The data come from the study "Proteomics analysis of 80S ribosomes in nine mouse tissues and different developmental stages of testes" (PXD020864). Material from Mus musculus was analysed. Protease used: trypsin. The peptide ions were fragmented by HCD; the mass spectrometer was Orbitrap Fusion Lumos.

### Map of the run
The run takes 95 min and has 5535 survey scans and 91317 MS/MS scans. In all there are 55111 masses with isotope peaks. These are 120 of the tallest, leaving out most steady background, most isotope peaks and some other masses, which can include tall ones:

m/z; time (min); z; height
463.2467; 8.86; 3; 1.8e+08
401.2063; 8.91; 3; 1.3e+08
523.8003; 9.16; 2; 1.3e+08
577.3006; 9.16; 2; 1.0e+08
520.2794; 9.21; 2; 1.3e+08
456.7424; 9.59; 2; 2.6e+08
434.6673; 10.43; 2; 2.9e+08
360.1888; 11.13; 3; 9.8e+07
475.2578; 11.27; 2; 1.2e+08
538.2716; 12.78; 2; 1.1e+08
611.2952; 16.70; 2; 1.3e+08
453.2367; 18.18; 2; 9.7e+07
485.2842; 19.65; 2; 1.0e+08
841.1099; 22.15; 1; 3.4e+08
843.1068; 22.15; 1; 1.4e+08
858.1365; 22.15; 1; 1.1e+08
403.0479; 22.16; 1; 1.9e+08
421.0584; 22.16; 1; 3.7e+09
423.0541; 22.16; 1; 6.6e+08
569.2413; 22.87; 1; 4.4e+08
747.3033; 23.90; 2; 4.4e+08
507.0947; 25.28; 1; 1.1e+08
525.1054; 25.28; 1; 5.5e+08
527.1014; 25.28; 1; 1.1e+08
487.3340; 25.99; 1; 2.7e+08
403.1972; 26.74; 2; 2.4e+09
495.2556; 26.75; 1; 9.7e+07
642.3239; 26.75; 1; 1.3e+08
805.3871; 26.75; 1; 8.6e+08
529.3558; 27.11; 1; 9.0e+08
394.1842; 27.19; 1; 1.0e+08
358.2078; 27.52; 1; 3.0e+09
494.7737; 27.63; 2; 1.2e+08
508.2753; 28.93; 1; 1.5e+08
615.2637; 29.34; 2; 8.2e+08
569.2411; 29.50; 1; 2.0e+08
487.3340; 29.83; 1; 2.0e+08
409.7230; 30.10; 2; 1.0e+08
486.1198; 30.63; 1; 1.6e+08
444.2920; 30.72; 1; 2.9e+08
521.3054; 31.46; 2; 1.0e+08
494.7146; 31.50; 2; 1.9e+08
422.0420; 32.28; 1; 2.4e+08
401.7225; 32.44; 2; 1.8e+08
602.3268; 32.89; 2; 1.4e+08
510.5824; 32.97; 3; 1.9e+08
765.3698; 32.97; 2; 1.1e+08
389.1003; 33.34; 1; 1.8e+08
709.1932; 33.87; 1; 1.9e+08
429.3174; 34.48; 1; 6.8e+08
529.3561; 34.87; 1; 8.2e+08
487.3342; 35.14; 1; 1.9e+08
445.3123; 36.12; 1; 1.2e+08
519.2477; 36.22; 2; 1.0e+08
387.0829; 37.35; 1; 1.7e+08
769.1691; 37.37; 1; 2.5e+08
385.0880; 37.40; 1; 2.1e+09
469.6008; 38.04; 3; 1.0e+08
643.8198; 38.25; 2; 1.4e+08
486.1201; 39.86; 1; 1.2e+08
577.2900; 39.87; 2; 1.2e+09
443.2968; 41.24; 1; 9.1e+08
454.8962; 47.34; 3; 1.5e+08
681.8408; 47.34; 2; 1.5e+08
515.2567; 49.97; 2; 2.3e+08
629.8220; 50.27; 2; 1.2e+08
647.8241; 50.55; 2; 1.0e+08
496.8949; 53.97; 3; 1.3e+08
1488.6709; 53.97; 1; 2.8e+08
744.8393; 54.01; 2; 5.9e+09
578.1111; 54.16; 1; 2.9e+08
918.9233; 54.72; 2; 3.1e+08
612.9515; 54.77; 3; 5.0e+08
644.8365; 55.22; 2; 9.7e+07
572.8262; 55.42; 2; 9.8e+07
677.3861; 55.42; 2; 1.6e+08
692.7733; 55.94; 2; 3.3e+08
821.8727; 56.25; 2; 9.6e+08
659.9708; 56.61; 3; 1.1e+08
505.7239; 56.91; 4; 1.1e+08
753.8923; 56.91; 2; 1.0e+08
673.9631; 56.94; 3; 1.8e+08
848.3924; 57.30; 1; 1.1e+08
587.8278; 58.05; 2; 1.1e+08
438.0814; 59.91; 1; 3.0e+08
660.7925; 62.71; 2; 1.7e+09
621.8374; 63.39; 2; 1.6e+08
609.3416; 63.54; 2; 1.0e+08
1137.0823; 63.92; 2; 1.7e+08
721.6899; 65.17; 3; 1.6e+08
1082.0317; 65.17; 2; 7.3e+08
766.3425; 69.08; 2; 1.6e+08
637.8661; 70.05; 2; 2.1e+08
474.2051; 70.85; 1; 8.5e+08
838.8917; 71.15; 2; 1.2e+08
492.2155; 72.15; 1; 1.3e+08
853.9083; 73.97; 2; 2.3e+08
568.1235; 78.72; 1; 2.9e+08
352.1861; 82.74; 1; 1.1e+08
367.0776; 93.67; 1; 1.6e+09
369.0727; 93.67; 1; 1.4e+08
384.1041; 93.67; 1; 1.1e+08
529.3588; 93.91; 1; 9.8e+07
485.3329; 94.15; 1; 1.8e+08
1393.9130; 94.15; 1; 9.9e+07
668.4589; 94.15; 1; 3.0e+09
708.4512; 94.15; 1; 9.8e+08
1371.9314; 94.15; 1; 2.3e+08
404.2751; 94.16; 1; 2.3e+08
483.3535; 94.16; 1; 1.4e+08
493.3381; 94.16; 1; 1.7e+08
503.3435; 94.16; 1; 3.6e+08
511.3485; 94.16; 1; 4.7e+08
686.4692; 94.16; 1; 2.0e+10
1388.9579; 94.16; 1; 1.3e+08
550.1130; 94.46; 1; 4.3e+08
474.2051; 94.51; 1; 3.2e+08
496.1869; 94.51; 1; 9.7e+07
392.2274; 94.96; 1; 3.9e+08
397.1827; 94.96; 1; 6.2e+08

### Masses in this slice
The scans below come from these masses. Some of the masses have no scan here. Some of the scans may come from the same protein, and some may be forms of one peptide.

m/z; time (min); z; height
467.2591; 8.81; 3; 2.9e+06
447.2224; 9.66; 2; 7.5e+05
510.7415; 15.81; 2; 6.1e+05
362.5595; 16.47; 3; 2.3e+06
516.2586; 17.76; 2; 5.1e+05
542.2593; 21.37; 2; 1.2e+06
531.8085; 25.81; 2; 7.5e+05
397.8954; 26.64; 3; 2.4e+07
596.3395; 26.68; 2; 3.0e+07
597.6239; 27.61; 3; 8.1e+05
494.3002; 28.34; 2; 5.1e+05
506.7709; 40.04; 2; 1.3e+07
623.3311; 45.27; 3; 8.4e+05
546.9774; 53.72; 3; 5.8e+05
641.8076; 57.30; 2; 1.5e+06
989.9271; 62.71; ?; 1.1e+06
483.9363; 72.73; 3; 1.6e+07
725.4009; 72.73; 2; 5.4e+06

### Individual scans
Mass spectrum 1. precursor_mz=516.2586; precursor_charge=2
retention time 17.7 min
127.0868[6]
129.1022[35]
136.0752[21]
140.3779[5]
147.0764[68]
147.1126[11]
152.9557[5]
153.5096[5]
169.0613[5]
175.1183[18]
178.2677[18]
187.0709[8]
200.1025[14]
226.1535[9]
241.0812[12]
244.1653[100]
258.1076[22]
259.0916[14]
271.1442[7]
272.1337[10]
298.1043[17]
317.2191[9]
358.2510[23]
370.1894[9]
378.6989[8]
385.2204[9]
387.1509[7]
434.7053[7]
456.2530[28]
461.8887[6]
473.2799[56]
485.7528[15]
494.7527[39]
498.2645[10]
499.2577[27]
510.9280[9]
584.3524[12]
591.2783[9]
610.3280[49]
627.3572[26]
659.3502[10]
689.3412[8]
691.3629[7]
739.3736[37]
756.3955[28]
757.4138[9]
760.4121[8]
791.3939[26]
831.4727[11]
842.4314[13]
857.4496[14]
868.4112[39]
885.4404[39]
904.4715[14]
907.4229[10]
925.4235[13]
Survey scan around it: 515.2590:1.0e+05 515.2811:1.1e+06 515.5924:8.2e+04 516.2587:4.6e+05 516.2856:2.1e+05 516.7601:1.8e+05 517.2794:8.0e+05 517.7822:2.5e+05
Peak assignments:
147.0764 → y2 +GA
272.1337 → b2 +DR
385.2204 → b3 +I
456.2530 → b4 +A
627.3572 → b5 +K[Carbamyl]
756.3955 → b6 +E
378.6989 → b6(2+)
885.4404 → b7 +E
258.1076 → y3-H2O
387.1509 → y4-H2O
610.3280 → b5-NH3
739.3736 → b6-NH3
370.1894 → b6-NH3(2+)
868.4112 → b7-NH3
434.7053 → b7-NH3(2+)
925.4235 → b8-NH3
857.4496 → a7
Best candidate: DRIAK[Carbamyl]EEGA, fairly confident
From: Large ribosomal subunit protein uL3 (Rpl3, P27659)

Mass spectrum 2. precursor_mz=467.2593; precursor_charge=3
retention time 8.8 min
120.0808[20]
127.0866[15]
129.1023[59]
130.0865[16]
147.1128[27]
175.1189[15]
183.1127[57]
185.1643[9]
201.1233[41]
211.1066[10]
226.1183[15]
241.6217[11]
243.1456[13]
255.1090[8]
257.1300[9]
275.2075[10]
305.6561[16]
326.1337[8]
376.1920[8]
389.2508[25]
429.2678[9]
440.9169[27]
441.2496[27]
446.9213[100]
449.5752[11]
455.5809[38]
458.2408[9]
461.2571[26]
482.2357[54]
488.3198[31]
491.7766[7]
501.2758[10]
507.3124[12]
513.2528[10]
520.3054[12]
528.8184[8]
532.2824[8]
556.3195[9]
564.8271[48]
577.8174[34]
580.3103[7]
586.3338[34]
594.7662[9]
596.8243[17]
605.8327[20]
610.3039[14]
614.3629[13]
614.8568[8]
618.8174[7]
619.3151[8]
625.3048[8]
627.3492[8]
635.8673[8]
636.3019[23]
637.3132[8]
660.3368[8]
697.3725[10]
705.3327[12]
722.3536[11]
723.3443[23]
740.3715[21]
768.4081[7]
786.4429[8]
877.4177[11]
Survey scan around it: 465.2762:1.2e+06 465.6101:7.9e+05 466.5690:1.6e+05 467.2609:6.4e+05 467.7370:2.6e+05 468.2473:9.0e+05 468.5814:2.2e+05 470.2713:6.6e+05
Peak assignments:
147.1128 → y1 +K
275.2075 → y2 +K
389.2508 → y3 +N
488.3198 → y4 +V
528.8184 → y9(2+)
586.3338 → y10(2+) +D
635.8673 → y11(2+) +V
129.1023 → y1-H2O
130.0865 → y1-NH3
786.4429 → y7-NH3
520.3054 → y9-NH3(2+)
577.8174 → y10-NH3(2+)
627.3492 → y11-NH3(2+)
211.1066 → b2-H2O
326.1337 → b3-H2O
482.2357 → b4-H2O
241.6217 → b4-H2O(2+)
723.3443 → b7-H2O
618.8174 → b11-NH3(2+)
201.1233 → a2
461.2571 → parent-H2O(3+)
619.3151 → b11-NH3(2+) iso1
Best candidate: EVDRPGSK[Carbamyl]VNKK, fairly confident
From: Large ribosomal subunit protein uL3 (Rpl3, P27659)

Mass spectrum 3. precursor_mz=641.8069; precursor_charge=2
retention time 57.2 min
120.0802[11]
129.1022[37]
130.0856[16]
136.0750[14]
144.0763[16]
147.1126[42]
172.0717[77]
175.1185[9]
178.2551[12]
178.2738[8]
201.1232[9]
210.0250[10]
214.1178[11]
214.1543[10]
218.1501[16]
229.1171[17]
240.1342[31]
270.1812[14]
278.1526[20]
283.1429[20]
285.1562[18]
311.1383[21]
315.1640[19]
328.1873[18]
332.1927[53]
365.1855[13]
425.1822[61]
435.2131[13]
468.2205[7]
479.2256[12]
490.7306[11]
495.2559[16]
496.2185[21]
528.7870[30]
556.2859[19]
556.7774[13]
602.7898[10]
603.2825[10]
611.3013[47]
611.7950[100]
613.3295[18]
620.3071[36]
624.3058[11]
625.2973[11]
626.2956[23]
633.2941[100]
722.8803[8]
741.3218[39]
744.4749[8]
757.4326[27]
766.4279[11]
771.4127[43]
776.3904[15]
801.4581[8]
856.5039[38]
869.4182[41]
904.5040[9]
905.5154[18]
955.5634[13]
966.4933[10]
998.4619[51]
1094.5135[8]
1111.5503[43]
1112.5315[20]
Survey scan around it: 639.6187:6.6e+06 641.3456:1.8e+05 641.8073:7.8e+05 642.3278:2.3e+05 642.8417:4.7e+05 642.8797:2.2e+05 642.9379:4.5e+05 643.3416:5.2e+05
Peak assignments:
147.1126 → y1 +K
278.1526 → y2 +M
365.1855 → y3 +S
479.2256 → y4 +N
626.2956 → y5 +F
741.3218 → y6 +D
869.4182 → y7 +K
435.2131 → y7(2+)
998.4619 → y8 +E
1111.5503 → y9 +L
172.0717 → b1 +[Carbamyl]-Q
285.1562 → b2 +L
129.1022 → y1-H2O
130.0856 → y1-NH3
490.7306 → y8-H2O(2+)
1094.5135 → y9-NH3
144.0763 → a1
633.2941 → parent-NH3(2+)
120.0802 → F immonium
Best candidate: [Carbamyl]-QLEKDFNSMK, fairly confident
From: Large ribosomal subunit protein uL3 (Rpl3, P27659)

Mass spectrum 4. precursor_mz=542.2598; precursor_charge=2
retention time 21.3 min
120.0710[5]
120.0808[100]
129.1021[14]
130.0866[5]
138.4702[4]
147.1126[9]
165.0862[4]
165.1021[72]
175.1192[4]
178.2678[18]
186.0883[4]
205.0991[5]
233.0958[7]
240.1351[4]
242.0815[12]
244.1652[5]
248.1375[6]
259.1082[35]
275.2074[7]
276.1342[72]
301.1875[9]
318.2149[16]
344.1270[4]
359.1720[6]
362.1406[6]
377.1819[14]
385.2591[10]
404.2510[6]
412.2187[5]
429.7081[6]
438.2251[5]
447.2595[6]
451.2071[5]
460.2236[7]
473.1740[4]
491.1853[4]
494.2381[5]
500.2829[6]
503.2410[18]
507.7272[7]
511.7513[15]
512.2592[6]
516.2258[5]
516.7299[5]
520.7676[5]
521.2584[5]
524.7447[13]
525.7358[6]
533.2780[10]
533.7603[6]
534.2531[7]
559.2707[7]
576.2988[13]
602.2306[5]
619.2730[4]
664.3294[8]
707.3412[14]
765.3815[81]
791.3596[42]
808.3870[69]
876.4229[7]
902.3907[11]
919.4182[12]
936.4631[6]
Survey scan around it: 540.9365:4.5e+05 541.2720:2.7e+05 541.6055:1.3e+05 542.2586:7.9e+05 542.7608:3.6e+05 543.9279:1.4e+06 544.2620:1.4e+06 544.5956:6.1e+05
Peak assignments:
147.1126 → y1 +K
318.2149 → y2 +K[Carbamyl]
447.2595 → y3 +E
576.2988 → y4 +E
707.3412 → y5 +M
808.3870 → y6 +T
276.1342 → b2 +FQ
377.1819 → b3 +T
129.1021 → y1-H2O
130.0866 → y1-NH3
301.1875 → y2-NH3
559.2707 → y4-NH3
791.3596 → y6-NH3
919.4182 → y7-NH3
259.1082 → b2-NH3
359.1720 → b3-H2O
248.1375 → a2
205.0991 → int. TM-CO
233.0958 → int. TM
344.1270 → int. TME-H2O
362.1406 → int. TME
120.0808 → F immonium
Best candidate: FQTMEEK[Carbamyl]K, fairly confident
From: Large ribosomal subunit protein uL3 (Rpl3, P27659)

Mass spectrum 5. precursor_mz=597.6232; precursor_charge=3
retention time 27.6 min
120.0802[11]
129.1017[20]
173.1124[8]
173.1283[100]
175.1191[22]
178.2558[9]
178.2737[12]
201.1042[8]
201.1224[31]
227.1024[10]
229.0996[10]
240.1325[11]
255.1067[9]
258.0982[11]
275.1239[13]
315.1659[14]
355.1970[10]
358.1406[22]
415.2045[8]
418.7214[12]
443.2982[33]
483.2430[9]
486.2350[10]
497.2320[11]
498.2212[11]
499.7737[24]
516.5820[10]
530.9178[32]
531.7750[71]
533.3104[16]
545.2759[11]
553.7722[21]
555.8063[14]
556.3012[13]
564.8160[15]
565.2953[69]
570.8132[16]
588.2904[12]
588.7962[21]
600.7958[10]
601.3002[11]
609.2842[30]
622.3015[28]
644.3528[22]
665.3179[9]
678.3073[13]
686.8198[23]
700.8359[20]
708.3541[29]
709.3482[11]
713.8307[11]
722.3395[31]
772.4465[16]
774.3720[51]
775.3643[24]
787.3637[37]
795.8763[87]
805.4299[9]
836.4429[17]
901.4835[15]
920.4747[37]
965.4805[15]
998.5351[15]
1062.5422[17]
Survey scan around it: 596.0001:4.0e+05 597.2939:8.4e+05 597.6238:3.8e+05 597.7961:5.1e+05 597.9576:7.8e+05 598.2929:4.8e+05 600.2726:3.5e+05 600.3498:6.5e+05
Peak assignments:
175.1191 → y1 +R
497.2320 → y7(2+)
553.7722 → y8(2+) +I
622.3015 → y9(2+) +H
686.8198 → y10(2+) +E
722.3395 → y11(2+) +A
795.8763 → y12(2+) +F
530.9178 → y12(3+)
201.1224 → b2 +TV
774.3720 → y5-NH3
678.3073 → y10-NH3(2+)
713.8307 → y11-NH3(2+)
787.3637 → y12-NH3(2+)
173.1283 → a2
120.0802 → F immonium
Best candidate: TVFAEHISDEC[Carbamidomethyl]K[Carbamyl]RR, fairly confident
From: Large ribosomal subunit protein uL3 (Rpl3, P27659)

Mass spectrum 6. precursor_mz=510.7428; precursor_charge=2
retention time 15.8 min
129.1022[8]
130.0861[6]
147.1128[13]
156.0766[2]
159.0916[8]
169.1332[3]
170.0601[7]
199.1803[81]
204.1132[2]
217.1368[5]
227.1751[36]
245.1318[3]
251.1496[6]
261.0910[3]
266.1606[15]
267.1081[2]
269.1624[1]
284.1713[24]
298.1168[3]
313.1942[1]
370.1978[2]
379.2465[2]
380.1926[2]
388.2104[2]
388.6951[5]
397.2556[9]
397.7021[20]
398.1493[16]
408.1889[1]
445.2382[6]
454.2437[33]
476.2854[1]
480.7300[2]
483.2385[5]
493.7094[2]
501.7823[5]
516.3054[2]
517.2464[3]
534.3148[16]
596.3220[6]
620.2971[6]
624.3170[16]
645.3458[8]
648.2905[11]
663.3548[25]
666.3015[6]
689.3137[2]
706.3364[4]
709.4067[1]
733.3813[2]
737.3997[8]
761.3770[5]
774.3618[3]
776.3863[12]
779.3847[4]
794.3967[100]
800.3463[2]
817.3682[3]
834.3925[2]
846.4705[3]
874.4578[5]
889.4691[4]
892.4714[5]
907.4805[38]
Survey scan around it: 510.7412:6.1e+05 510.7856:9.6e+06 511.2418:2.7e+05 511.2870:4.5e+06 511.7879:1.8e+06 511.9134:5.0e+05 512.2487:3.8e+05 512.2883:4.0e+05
Peak assignments:
147.1128 → y1 +K
476.2854 → y4 +TGK[Carbamyl]
706.3364 → y6 +DD
834.3925 → y7 +Q
129.1022 → y1-H2O
130.0861 → y1-NH3
689.3137 → y6-NH3
817.3682 → y7-NH3
298.1168 → b2-NH3
159.0916 → W immonium
Best candidate: WQDDTGK[Carbamyl]K, tentative
From: Large ribosomal subunit protein uL3 (Rpl3, P27659), if the peptide is right

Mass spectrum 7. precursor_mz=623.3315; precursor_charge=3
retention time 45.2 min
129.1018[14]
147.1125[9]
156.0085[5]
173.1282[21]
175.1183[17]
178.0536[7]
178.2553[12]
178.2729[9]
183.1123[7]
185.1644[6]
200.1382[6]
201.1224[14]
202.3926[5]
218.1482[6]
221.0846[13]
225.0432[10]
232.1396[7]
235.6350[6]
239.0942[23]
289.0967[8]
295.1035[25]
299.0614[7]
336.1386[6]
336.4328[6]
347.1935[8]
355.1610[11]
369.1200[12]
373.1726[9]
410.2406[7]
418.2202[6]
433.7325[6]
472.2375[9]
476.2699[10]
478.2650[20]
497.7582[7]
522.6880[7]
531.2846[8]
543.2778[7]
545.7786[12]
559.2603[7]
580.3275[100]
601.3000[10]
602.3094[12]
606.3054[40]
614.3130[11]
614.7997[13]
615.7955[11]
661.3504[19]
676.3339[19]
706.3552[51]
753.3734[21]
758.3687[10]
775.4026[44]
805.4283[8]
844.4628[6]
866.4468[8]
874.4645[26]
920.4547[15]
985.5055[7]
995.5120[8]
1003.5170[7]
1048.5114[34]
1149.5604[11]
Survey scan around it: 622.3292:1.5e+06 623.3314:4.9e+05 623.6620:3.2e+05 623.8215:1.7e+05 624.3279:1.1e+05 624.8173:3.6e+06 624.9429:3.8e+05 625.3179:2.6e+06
Peak assignments: nothing assigned
Best candidate: no reliable match

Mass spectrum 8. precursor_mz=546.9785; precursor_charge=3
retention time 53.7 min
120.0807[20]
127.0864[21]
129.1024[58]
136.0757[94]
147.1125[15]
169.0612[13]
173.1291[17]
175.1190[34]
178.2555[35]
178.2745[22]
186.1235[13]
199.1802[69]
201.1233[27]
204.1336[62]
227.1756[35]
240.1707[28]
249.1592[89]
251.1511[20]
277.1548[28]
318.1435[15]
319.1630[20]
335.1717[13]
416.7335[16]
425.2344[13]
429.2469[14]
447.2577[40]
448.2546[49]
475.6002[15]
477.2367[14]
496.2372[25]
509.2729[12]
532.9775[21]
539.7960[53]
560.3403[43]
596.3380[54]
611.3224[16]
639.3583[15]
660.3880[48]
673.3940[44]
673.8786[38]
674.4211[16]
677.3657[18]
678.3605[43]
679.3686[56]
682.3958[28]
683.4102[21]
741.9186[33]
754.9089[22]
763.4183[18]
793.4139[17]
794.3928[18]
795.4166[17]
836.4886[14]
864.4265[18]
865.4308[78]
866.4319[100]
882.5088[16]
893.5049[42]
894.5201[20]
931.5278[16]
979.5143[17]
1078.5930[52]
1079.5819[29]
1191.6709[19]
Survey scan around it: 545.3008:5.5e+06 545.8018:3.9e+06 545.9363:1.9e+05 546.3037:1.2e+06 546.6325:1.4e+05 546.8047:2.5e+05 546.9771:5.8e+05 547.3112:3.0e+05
Peak assignments:
147.1125 → y1 +K
204.1336 → y2 +G
319.1630 → y3 +D
447.2577 → y4 +K
560.3403 → y5 +I
836.4886 → y7 +YL
893.5049 → y8 +G
1078.5930 → y10 +GQ
539.7960 → y10(2+)
1191.6709 → y11 +I
596.3380 → y11(2+)
660.3880 → y12(2+) +K
741.9186 → y13(2+) +Y
448.2546 → b3 +[Carbamyl]-IYK
1079.5819 → b9
186.1235 → y2-H2O
429.2469 → y4-H2O
129.1024 → a1
136.0757 → Y immonium
Best candidate: [Carbamyl]-IYKIGQGYLIKDGK, tentative; or IYK[Carbamyl]IGQGYLIKDGK, doubtful
From: Large ribosomal subunit protein uL3 (Rpl3, P27659)

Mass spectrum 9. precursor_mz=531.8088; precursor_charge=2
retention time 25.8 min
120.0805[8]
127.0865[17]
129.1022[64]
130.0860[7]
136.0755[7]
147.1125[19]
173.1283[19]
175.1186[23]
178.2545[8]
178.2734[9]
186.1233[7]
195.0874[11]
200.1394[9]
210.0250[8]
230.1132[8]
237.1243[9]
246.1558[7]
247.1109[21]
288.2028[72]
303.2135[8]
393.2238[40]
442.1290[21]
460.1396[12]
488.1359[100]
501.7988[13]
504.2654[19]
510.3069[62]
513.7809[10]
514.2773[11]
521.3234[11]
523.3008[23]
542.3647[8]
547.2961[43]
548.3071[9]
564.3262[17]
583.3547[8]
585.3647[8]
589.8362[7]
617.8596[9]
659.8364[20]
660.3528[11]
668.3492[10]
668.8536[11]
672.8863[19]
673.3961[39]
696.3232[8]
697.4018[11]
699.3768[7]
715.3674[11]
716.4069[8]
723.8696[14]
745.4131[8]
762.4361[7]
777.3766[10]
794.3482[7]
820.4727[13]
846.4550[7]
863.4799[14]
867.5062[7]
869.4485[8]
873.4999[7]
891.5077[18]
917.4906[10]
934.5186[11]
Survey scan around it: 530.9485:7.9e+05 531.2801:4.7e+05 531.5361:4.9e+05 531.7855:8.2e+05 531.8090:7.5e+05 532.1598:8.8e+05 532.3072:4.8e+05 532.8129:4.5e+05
Peak assignments:
147.1125 → y1 +K
585.3647 → y5
716.4069 → y6 +M
863.4799 → y7 +F
934.5186 → y8 +A
200.1394 → b2 +KA
745.4131 → b7
129.1022 → y1-H2O
130.0860 → y1-NH3
699.3768 → y6-NH3
846.4550 → y7-NH3
917.4906 → y8-NH3
523.3008 → parent-NH3(2+)
120.0805 → F immonium
Best candidate: KAFMGPLK[Carbamyl]K, doubtful; or K[Carbamyl]AFMGPLKK, doubtful
From: Large ribosomal subunit protein uL3 (Rpl3, P27659), if the peptide is right

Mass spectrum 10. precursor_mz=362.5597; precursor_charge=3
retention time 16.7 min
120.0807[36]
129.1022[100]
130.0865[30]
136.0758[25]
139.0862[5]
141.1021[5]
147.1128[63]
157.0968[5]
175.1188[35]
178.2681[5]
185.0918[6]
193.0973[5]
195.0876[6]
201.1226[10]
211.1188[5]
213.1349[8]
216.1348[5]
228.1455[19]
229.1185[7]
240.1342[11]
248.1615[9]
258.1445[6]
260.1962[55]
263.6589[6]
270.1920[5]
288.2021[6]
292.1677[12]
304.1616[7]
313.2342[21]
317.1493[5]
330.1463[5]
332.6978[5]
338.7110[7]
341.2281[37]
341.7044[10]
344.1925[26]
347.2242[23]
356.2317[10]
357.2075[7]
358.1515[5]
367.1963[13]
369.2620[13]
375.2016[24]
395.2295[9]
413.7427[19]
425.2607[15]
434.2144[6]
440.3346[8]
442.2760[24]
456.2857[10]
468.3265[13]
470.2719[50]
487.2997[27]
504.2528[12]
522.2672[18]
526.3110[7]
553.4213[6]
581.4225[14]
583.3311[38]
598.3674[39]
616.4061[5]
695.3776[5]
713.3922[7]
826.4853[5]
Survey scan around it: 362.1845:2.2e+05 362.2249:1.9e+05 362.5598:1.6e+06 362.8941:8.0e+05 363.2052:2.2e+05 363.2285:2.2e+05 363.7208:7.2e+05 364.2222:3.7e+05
Peak assignments:
147.1128 → y1 +K
260.1962 → y2 +L
616.4061 → y5 +KID
228.1455 → b2 +RA
341.2281 → b3 +L
470.2719 → b4 +E
598.3674 → b5 +K
356.2317 → b6(2+) +I
826.4853 → b7 +D
413.7427 → b7(2+)
129.1022 → y1-H2O
130.0865 → y1-NH3
456.2857 → y8-H2O(2+)
211.1188 → b2-NH3
347.2242 → b6-H2O(2+)
313.2342 → a3
442.2760 → a4
Best candidate: RALEKIDLK, confident
From: Large ribosomal subunit protein uL3 (Rpl3, P27659)
Probably co-isolated: RIVVLHGYK, charge 3, m/z 362.23; its peaks: b2 270.1920, y3 367.1963, b3 369.2620, b4 468.3265, y4 504.2528

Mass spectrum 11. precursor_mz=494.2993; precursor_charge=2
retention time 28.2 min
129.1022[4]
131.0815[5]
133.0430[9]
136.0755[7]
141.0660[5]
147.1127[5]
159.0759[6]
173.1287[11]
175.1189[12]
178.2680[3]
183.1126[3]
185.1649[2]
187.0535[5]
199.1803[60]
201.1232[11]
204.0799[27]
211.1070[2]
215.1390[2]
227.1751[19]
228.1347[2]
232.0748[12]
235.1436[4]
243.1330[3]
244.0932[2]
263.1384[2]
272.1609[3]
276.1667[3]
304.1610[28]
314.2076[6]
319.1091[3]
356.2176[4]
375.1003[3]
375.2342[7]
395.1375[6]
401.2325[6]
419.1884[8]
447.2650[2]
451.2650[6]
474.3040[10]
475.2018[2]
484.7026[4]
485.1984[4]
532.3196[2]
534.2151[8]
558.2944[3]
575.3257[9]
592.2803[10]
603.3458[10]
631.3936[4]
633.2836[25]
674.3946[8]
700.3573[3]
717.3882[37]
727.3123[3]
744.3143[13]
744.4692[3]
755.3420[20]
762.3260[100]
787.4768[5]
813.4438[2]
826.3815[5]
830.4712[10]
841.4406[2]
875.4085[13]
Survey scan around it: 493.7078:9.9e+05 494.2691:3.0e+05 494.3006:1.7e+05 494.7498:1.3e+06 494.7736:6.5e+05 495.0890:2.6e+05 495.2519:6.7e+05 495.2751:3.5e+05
Peak assignments:
175.1189 → y1 +R
447.2650 → y3 +TK[Carbamyl]
575.3257 → y4 +Q
674.3946 → y5 +V
787.4768 → y6 +L
201.1232 → b2 +SL
314.2076 → b3 +L
558.2944 → y4-NH3
183.1126 → b2-H2O
173.1287 → a2
Best candidate: SLLVQTK[Carbamyl]R, tentative
From: Large ribosomal subunit protein uL3 (Rpl3, P27659), if the peptide is right

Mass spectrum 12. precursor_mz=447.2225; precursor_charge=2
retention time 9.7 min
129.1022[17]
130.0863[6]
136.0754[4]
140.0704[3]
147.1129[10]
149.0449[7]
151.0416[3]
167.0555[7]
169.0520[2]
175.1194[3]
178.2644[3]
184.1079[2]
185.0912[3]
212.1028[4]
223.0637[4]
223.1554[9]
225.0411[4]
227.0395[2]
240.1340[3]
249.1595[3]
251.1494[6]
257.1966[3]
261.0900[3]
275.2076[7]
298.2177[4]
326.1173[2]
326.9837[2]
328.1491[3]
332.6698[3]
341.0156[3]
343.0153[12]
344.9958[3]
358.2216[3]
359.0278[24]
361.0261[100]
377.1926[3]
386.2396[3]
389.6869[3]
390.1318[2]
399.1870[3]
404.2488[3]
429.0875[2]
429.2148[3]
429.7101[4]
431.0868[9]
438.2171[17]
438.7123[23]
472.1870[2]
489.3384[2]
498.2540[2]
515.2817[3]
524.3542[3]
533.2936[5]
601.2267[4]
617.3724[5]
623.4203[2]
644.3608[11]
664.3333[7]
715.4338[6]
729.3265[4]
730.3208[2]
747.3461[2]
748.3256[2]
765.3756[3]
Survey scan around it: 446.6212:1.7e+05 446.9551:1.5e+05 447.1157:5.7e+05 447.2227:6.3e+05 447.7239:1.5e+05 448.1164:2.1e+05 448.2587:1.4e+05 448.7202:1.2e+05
Peak assignments:
147.1129 → y1 +K
275.2076 → y2 +K
404.2488 → y3 +E
533.2936 → y4 +E
664.3333 → y5 +M
332.6698 → y5(2+)
765.3756 → y6 +T
129.1022 → y1-H2O
130.0863 → y1-NH3
257.1966 → y2-H2O
386.2396 → y3-H2O
515.2817 → y4-H2O
212.1028 → b2-H2O
472.1870 → b4-H2O
601.2267 → b5-H2O
729.3265 → b6-H2O
438.2171 → parent-H2O(2+)
438.7123 → parent-NH3(2+)
390.1318 → int. MEE
Best candidate: QTMEEKK, confident
From: Large ribosomal subunit protein uL3 (Rpl3, P27659)

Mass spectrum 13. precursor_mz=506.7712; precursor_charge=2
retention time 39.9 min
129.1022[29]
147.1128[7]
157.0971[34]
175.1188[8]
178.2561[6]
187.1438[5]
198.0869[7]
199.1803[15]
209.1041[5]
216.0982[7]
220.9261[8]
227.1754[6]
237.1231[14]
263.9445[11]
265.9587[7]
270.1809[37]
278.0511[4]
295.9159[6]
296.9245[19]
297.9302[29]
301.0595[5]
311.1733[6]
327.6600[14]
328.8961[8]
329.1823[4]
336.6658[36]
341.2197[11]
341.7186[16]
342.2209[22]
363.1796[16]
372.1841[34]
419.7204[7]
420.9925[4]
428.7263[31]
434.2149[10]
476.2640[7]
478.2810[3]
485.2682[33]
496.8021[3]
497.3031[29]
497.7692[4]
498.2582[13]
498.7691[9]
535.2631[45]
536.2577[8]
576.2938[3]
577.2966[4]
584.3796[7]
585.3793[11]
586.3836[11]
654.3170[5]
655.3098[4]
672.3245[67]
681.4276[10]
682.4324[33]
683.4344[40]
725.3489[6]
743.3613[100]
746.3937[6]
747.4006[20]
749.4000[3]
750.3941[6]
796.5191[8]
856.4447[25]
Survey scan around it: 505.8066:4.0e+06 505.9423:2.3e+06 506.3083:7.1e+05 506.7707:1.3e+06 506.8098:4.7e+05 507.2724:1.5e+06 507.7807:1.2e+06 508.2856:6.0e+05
Peak assignments:
175.1188 → y1 +R
434.2149 → y3 +QM
535.2631 → y4 +T
672.3245 → y5 +H
336.6658 → y5(2+)
743.3613 → y6 +A
372.1841 → y6(2+)
856.4447 → y7 +I
428.7263 → y7(2+)
157.0971 → b1 +[Carbamyl]-I
270.1809 → b2 +I
341.2197 → b3 +A
478.2810 → b4 +H
654.3170 → y5-H2O
327.6600 → y5-H2O(2+)
725.3489 → y6-H2O
363.1796 → y6-H2O(2+)
129.1022 → a1
497.7692 → parent-H2O(2+)
498.2582 → parent-NH3(2+)
209.1041 → int. AH
Best candidate: [Carbamyl]-IIAHTQMR, fairly confident
From: Large ribosomal subunit protein uL3 (Rpl3, P27659)

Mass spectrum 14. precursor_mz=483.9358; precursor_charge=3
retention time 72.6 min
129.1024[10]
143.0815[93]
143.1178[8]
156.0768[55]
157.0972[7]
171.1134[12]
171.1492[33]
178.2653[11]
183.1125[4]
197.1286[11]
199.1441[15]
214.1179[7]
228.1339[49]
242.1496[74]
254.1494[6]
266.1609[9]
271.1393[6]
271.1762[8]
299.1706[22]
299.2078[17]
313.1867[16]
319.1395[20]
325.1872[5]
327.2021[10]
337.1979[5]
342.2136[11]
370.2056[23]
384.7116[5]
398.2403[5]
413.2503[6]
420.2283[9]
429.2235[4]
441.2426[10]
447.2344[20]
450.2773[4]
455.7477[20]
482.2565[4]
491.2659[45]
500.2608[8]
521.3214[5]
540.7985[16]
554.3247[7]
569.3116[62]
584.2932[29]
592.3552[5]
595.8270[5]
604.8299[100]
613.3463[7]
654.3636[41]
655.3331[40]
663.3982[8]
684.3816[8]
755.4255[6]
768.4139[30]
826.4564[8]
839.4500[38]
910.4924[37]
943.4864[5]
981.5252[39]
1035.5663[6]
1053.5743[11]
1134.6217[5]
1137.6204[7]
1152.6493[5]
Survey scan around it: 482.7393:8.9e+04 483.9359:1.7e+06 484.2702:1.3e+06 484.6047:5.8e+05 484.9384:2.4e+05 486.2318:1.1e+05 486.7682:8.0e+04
Peak assignments:
981.5252 → y8
491.2659 → y8(2+)
540.7985 → y9(2+) +V
604.8299 → y10(2+) +Q
242.1496 → b2 +LQ
370.2056 → b3 +Q
482.2565 → y8-H2O(2+)
595.8270 → y10-H2O(2+)
342.2136 → a3
Best candidate: LQQVSRPTFFAR, fairly confident
From: Xylosyltransferase 2 (Xylt2, Q9EPL0)

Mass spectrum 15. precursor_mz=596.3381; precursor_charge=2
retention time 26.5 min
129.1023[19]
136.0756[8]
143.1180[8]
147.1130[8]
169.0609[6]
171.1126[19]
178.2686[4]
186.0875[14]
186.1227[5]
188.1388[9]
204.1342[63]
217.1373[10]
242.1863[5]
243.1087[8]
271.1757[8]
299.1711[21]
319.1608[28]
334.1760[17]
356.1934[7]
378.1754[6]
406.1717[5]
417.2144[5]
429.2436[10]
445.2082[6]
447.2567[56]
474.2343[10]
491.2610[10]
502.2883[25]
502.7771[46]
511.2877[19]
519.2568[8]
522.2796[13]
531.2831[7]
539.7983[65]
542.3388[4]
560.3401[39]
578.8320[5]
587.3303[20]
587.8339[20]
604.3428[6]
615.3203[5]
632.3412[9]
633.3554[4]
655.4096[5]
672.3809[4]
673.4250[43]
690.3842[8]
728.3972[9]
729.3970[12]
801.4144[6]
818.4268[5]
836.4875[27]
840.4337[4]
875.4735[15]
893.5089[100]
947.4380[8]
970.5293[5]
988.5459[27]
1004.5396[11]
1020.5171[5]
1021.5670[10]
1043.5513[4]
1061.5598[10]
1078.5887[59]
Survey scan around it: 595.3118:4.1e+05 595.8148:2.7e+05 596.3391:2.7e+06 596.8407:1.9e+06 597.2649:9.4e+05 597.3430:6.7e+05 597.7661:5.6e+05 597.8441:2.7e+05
Peak assignments:
147.1130 → y1 +K
204.1342 → y2 +G
319.1608 → y3 +D
447.2567 → y4 +K
560.3401 → y5 +I
673.4250 → y6 +L
836.4875 → y7 +Y
893.5089 → y8 +G
1021.5670 → y9 +Q
511.2877 → y9(2+)
1078.5887 → y10 +G
539.7983 → y10(2+)
171.1126 → b2 +IG
299.1711 → b3 +Q
356.1934 → b4 +G
519.2568 → b5 +Y
632.3412 → b6 +L
988.5459 → b9 +IKD
129.1023 → y1-H2O
186.1227 → y2-H2O
429.2436 → y4-H2O
655.4096 → y6-H2O
1004.5396 → y9-NH3
502.7771 → y9-NH3(2+)
1061.5598 → y10-NH3
531.2831 → y10-NH3(2+)
728.3972 → b7-NH3
970.5293 → b9-H2O
143.1180 → a2
271.1757 → a3
491.2610 → a5
604.3428 → a6
587.3303 → parent-H2O(2+)
186.0875 → int. GQ
242.1863 → int. IK
243.1087 → int. GQG
334.1760 → int. GYL
406.1717 → int. GQGY
136.0756 → Y immonium
587.8339 → parent-H2O(2+) iso1
Best candidate: IGQGYLIKDGK, confident
From: Large ribosomal subunit protein uL3 (Rpl3, P27659)

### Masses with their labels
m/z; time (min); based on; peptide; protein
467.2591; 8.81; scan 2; EVDRPGSK[Carbamyl]VNKK; Rpl3
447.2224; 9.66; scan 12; QTMEEKK; Rpl3
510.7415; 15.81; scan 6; WQDDTGK[Carbamyl]K (only a guess); Rpl3, if the peptide is right
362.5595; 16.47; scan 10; RALEKIDLK; Rpl3
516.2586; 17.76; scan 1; DRIAK[Carbamyl]EEGA; Rpl3
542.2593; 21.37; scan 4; FQTMEEK[Carbamyl]K; Rpl3
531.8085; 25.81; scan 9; KAFMGPLK[Carbamyl]K (only a guess); Rpl3, if the peptide is right
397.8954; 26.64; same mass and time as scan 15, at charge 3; IGQGYLIKDGK; Rpl3
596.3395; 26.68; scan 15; IGQGYLIKDGK; Rpl3
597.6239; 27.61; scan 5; TVFAEHISDEC[Carbamidomethyl]K[Carbamyl]RR; Rpl3
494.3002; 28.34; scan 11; SLLVQTK[Carbamyl]R (only a guess); Rpl3, if the peptide is right
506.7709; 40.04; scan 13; [Carbamyl]-IIAHTQMR; Rpl3
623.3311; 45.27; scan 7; not assigned; -
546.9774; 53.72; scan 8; [Carbamyl]-IYKIGQGYLIKDGK (site uncertain); Rpl3
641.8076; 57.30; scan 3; [Carbamyl]-QLEKDFNSMK; Rpl3
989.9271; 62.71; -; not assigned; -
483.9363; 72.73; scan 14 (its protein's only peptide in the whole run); LQQVSRPTFFAR; Xylt2 (rests on one peptide)
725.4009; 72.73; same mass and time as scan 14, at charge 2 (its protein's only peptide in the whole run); LQQVSRPTFFAR; Xylt2 (rests on one peptide)

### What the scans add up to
- Scans 1, 2, 3, 4, 5, 8, 10, 12, 13 and 15: 10 peptides of Large ribosomal subunit protein uL3 (Rpl3, P27659). These scans cover residues 59-70, 104-117, 145-154, 162-169, 284-297, 358-366, 379-386 and 395-403 of its 403 residues. Scans 6, 9 and 11 may belong here too.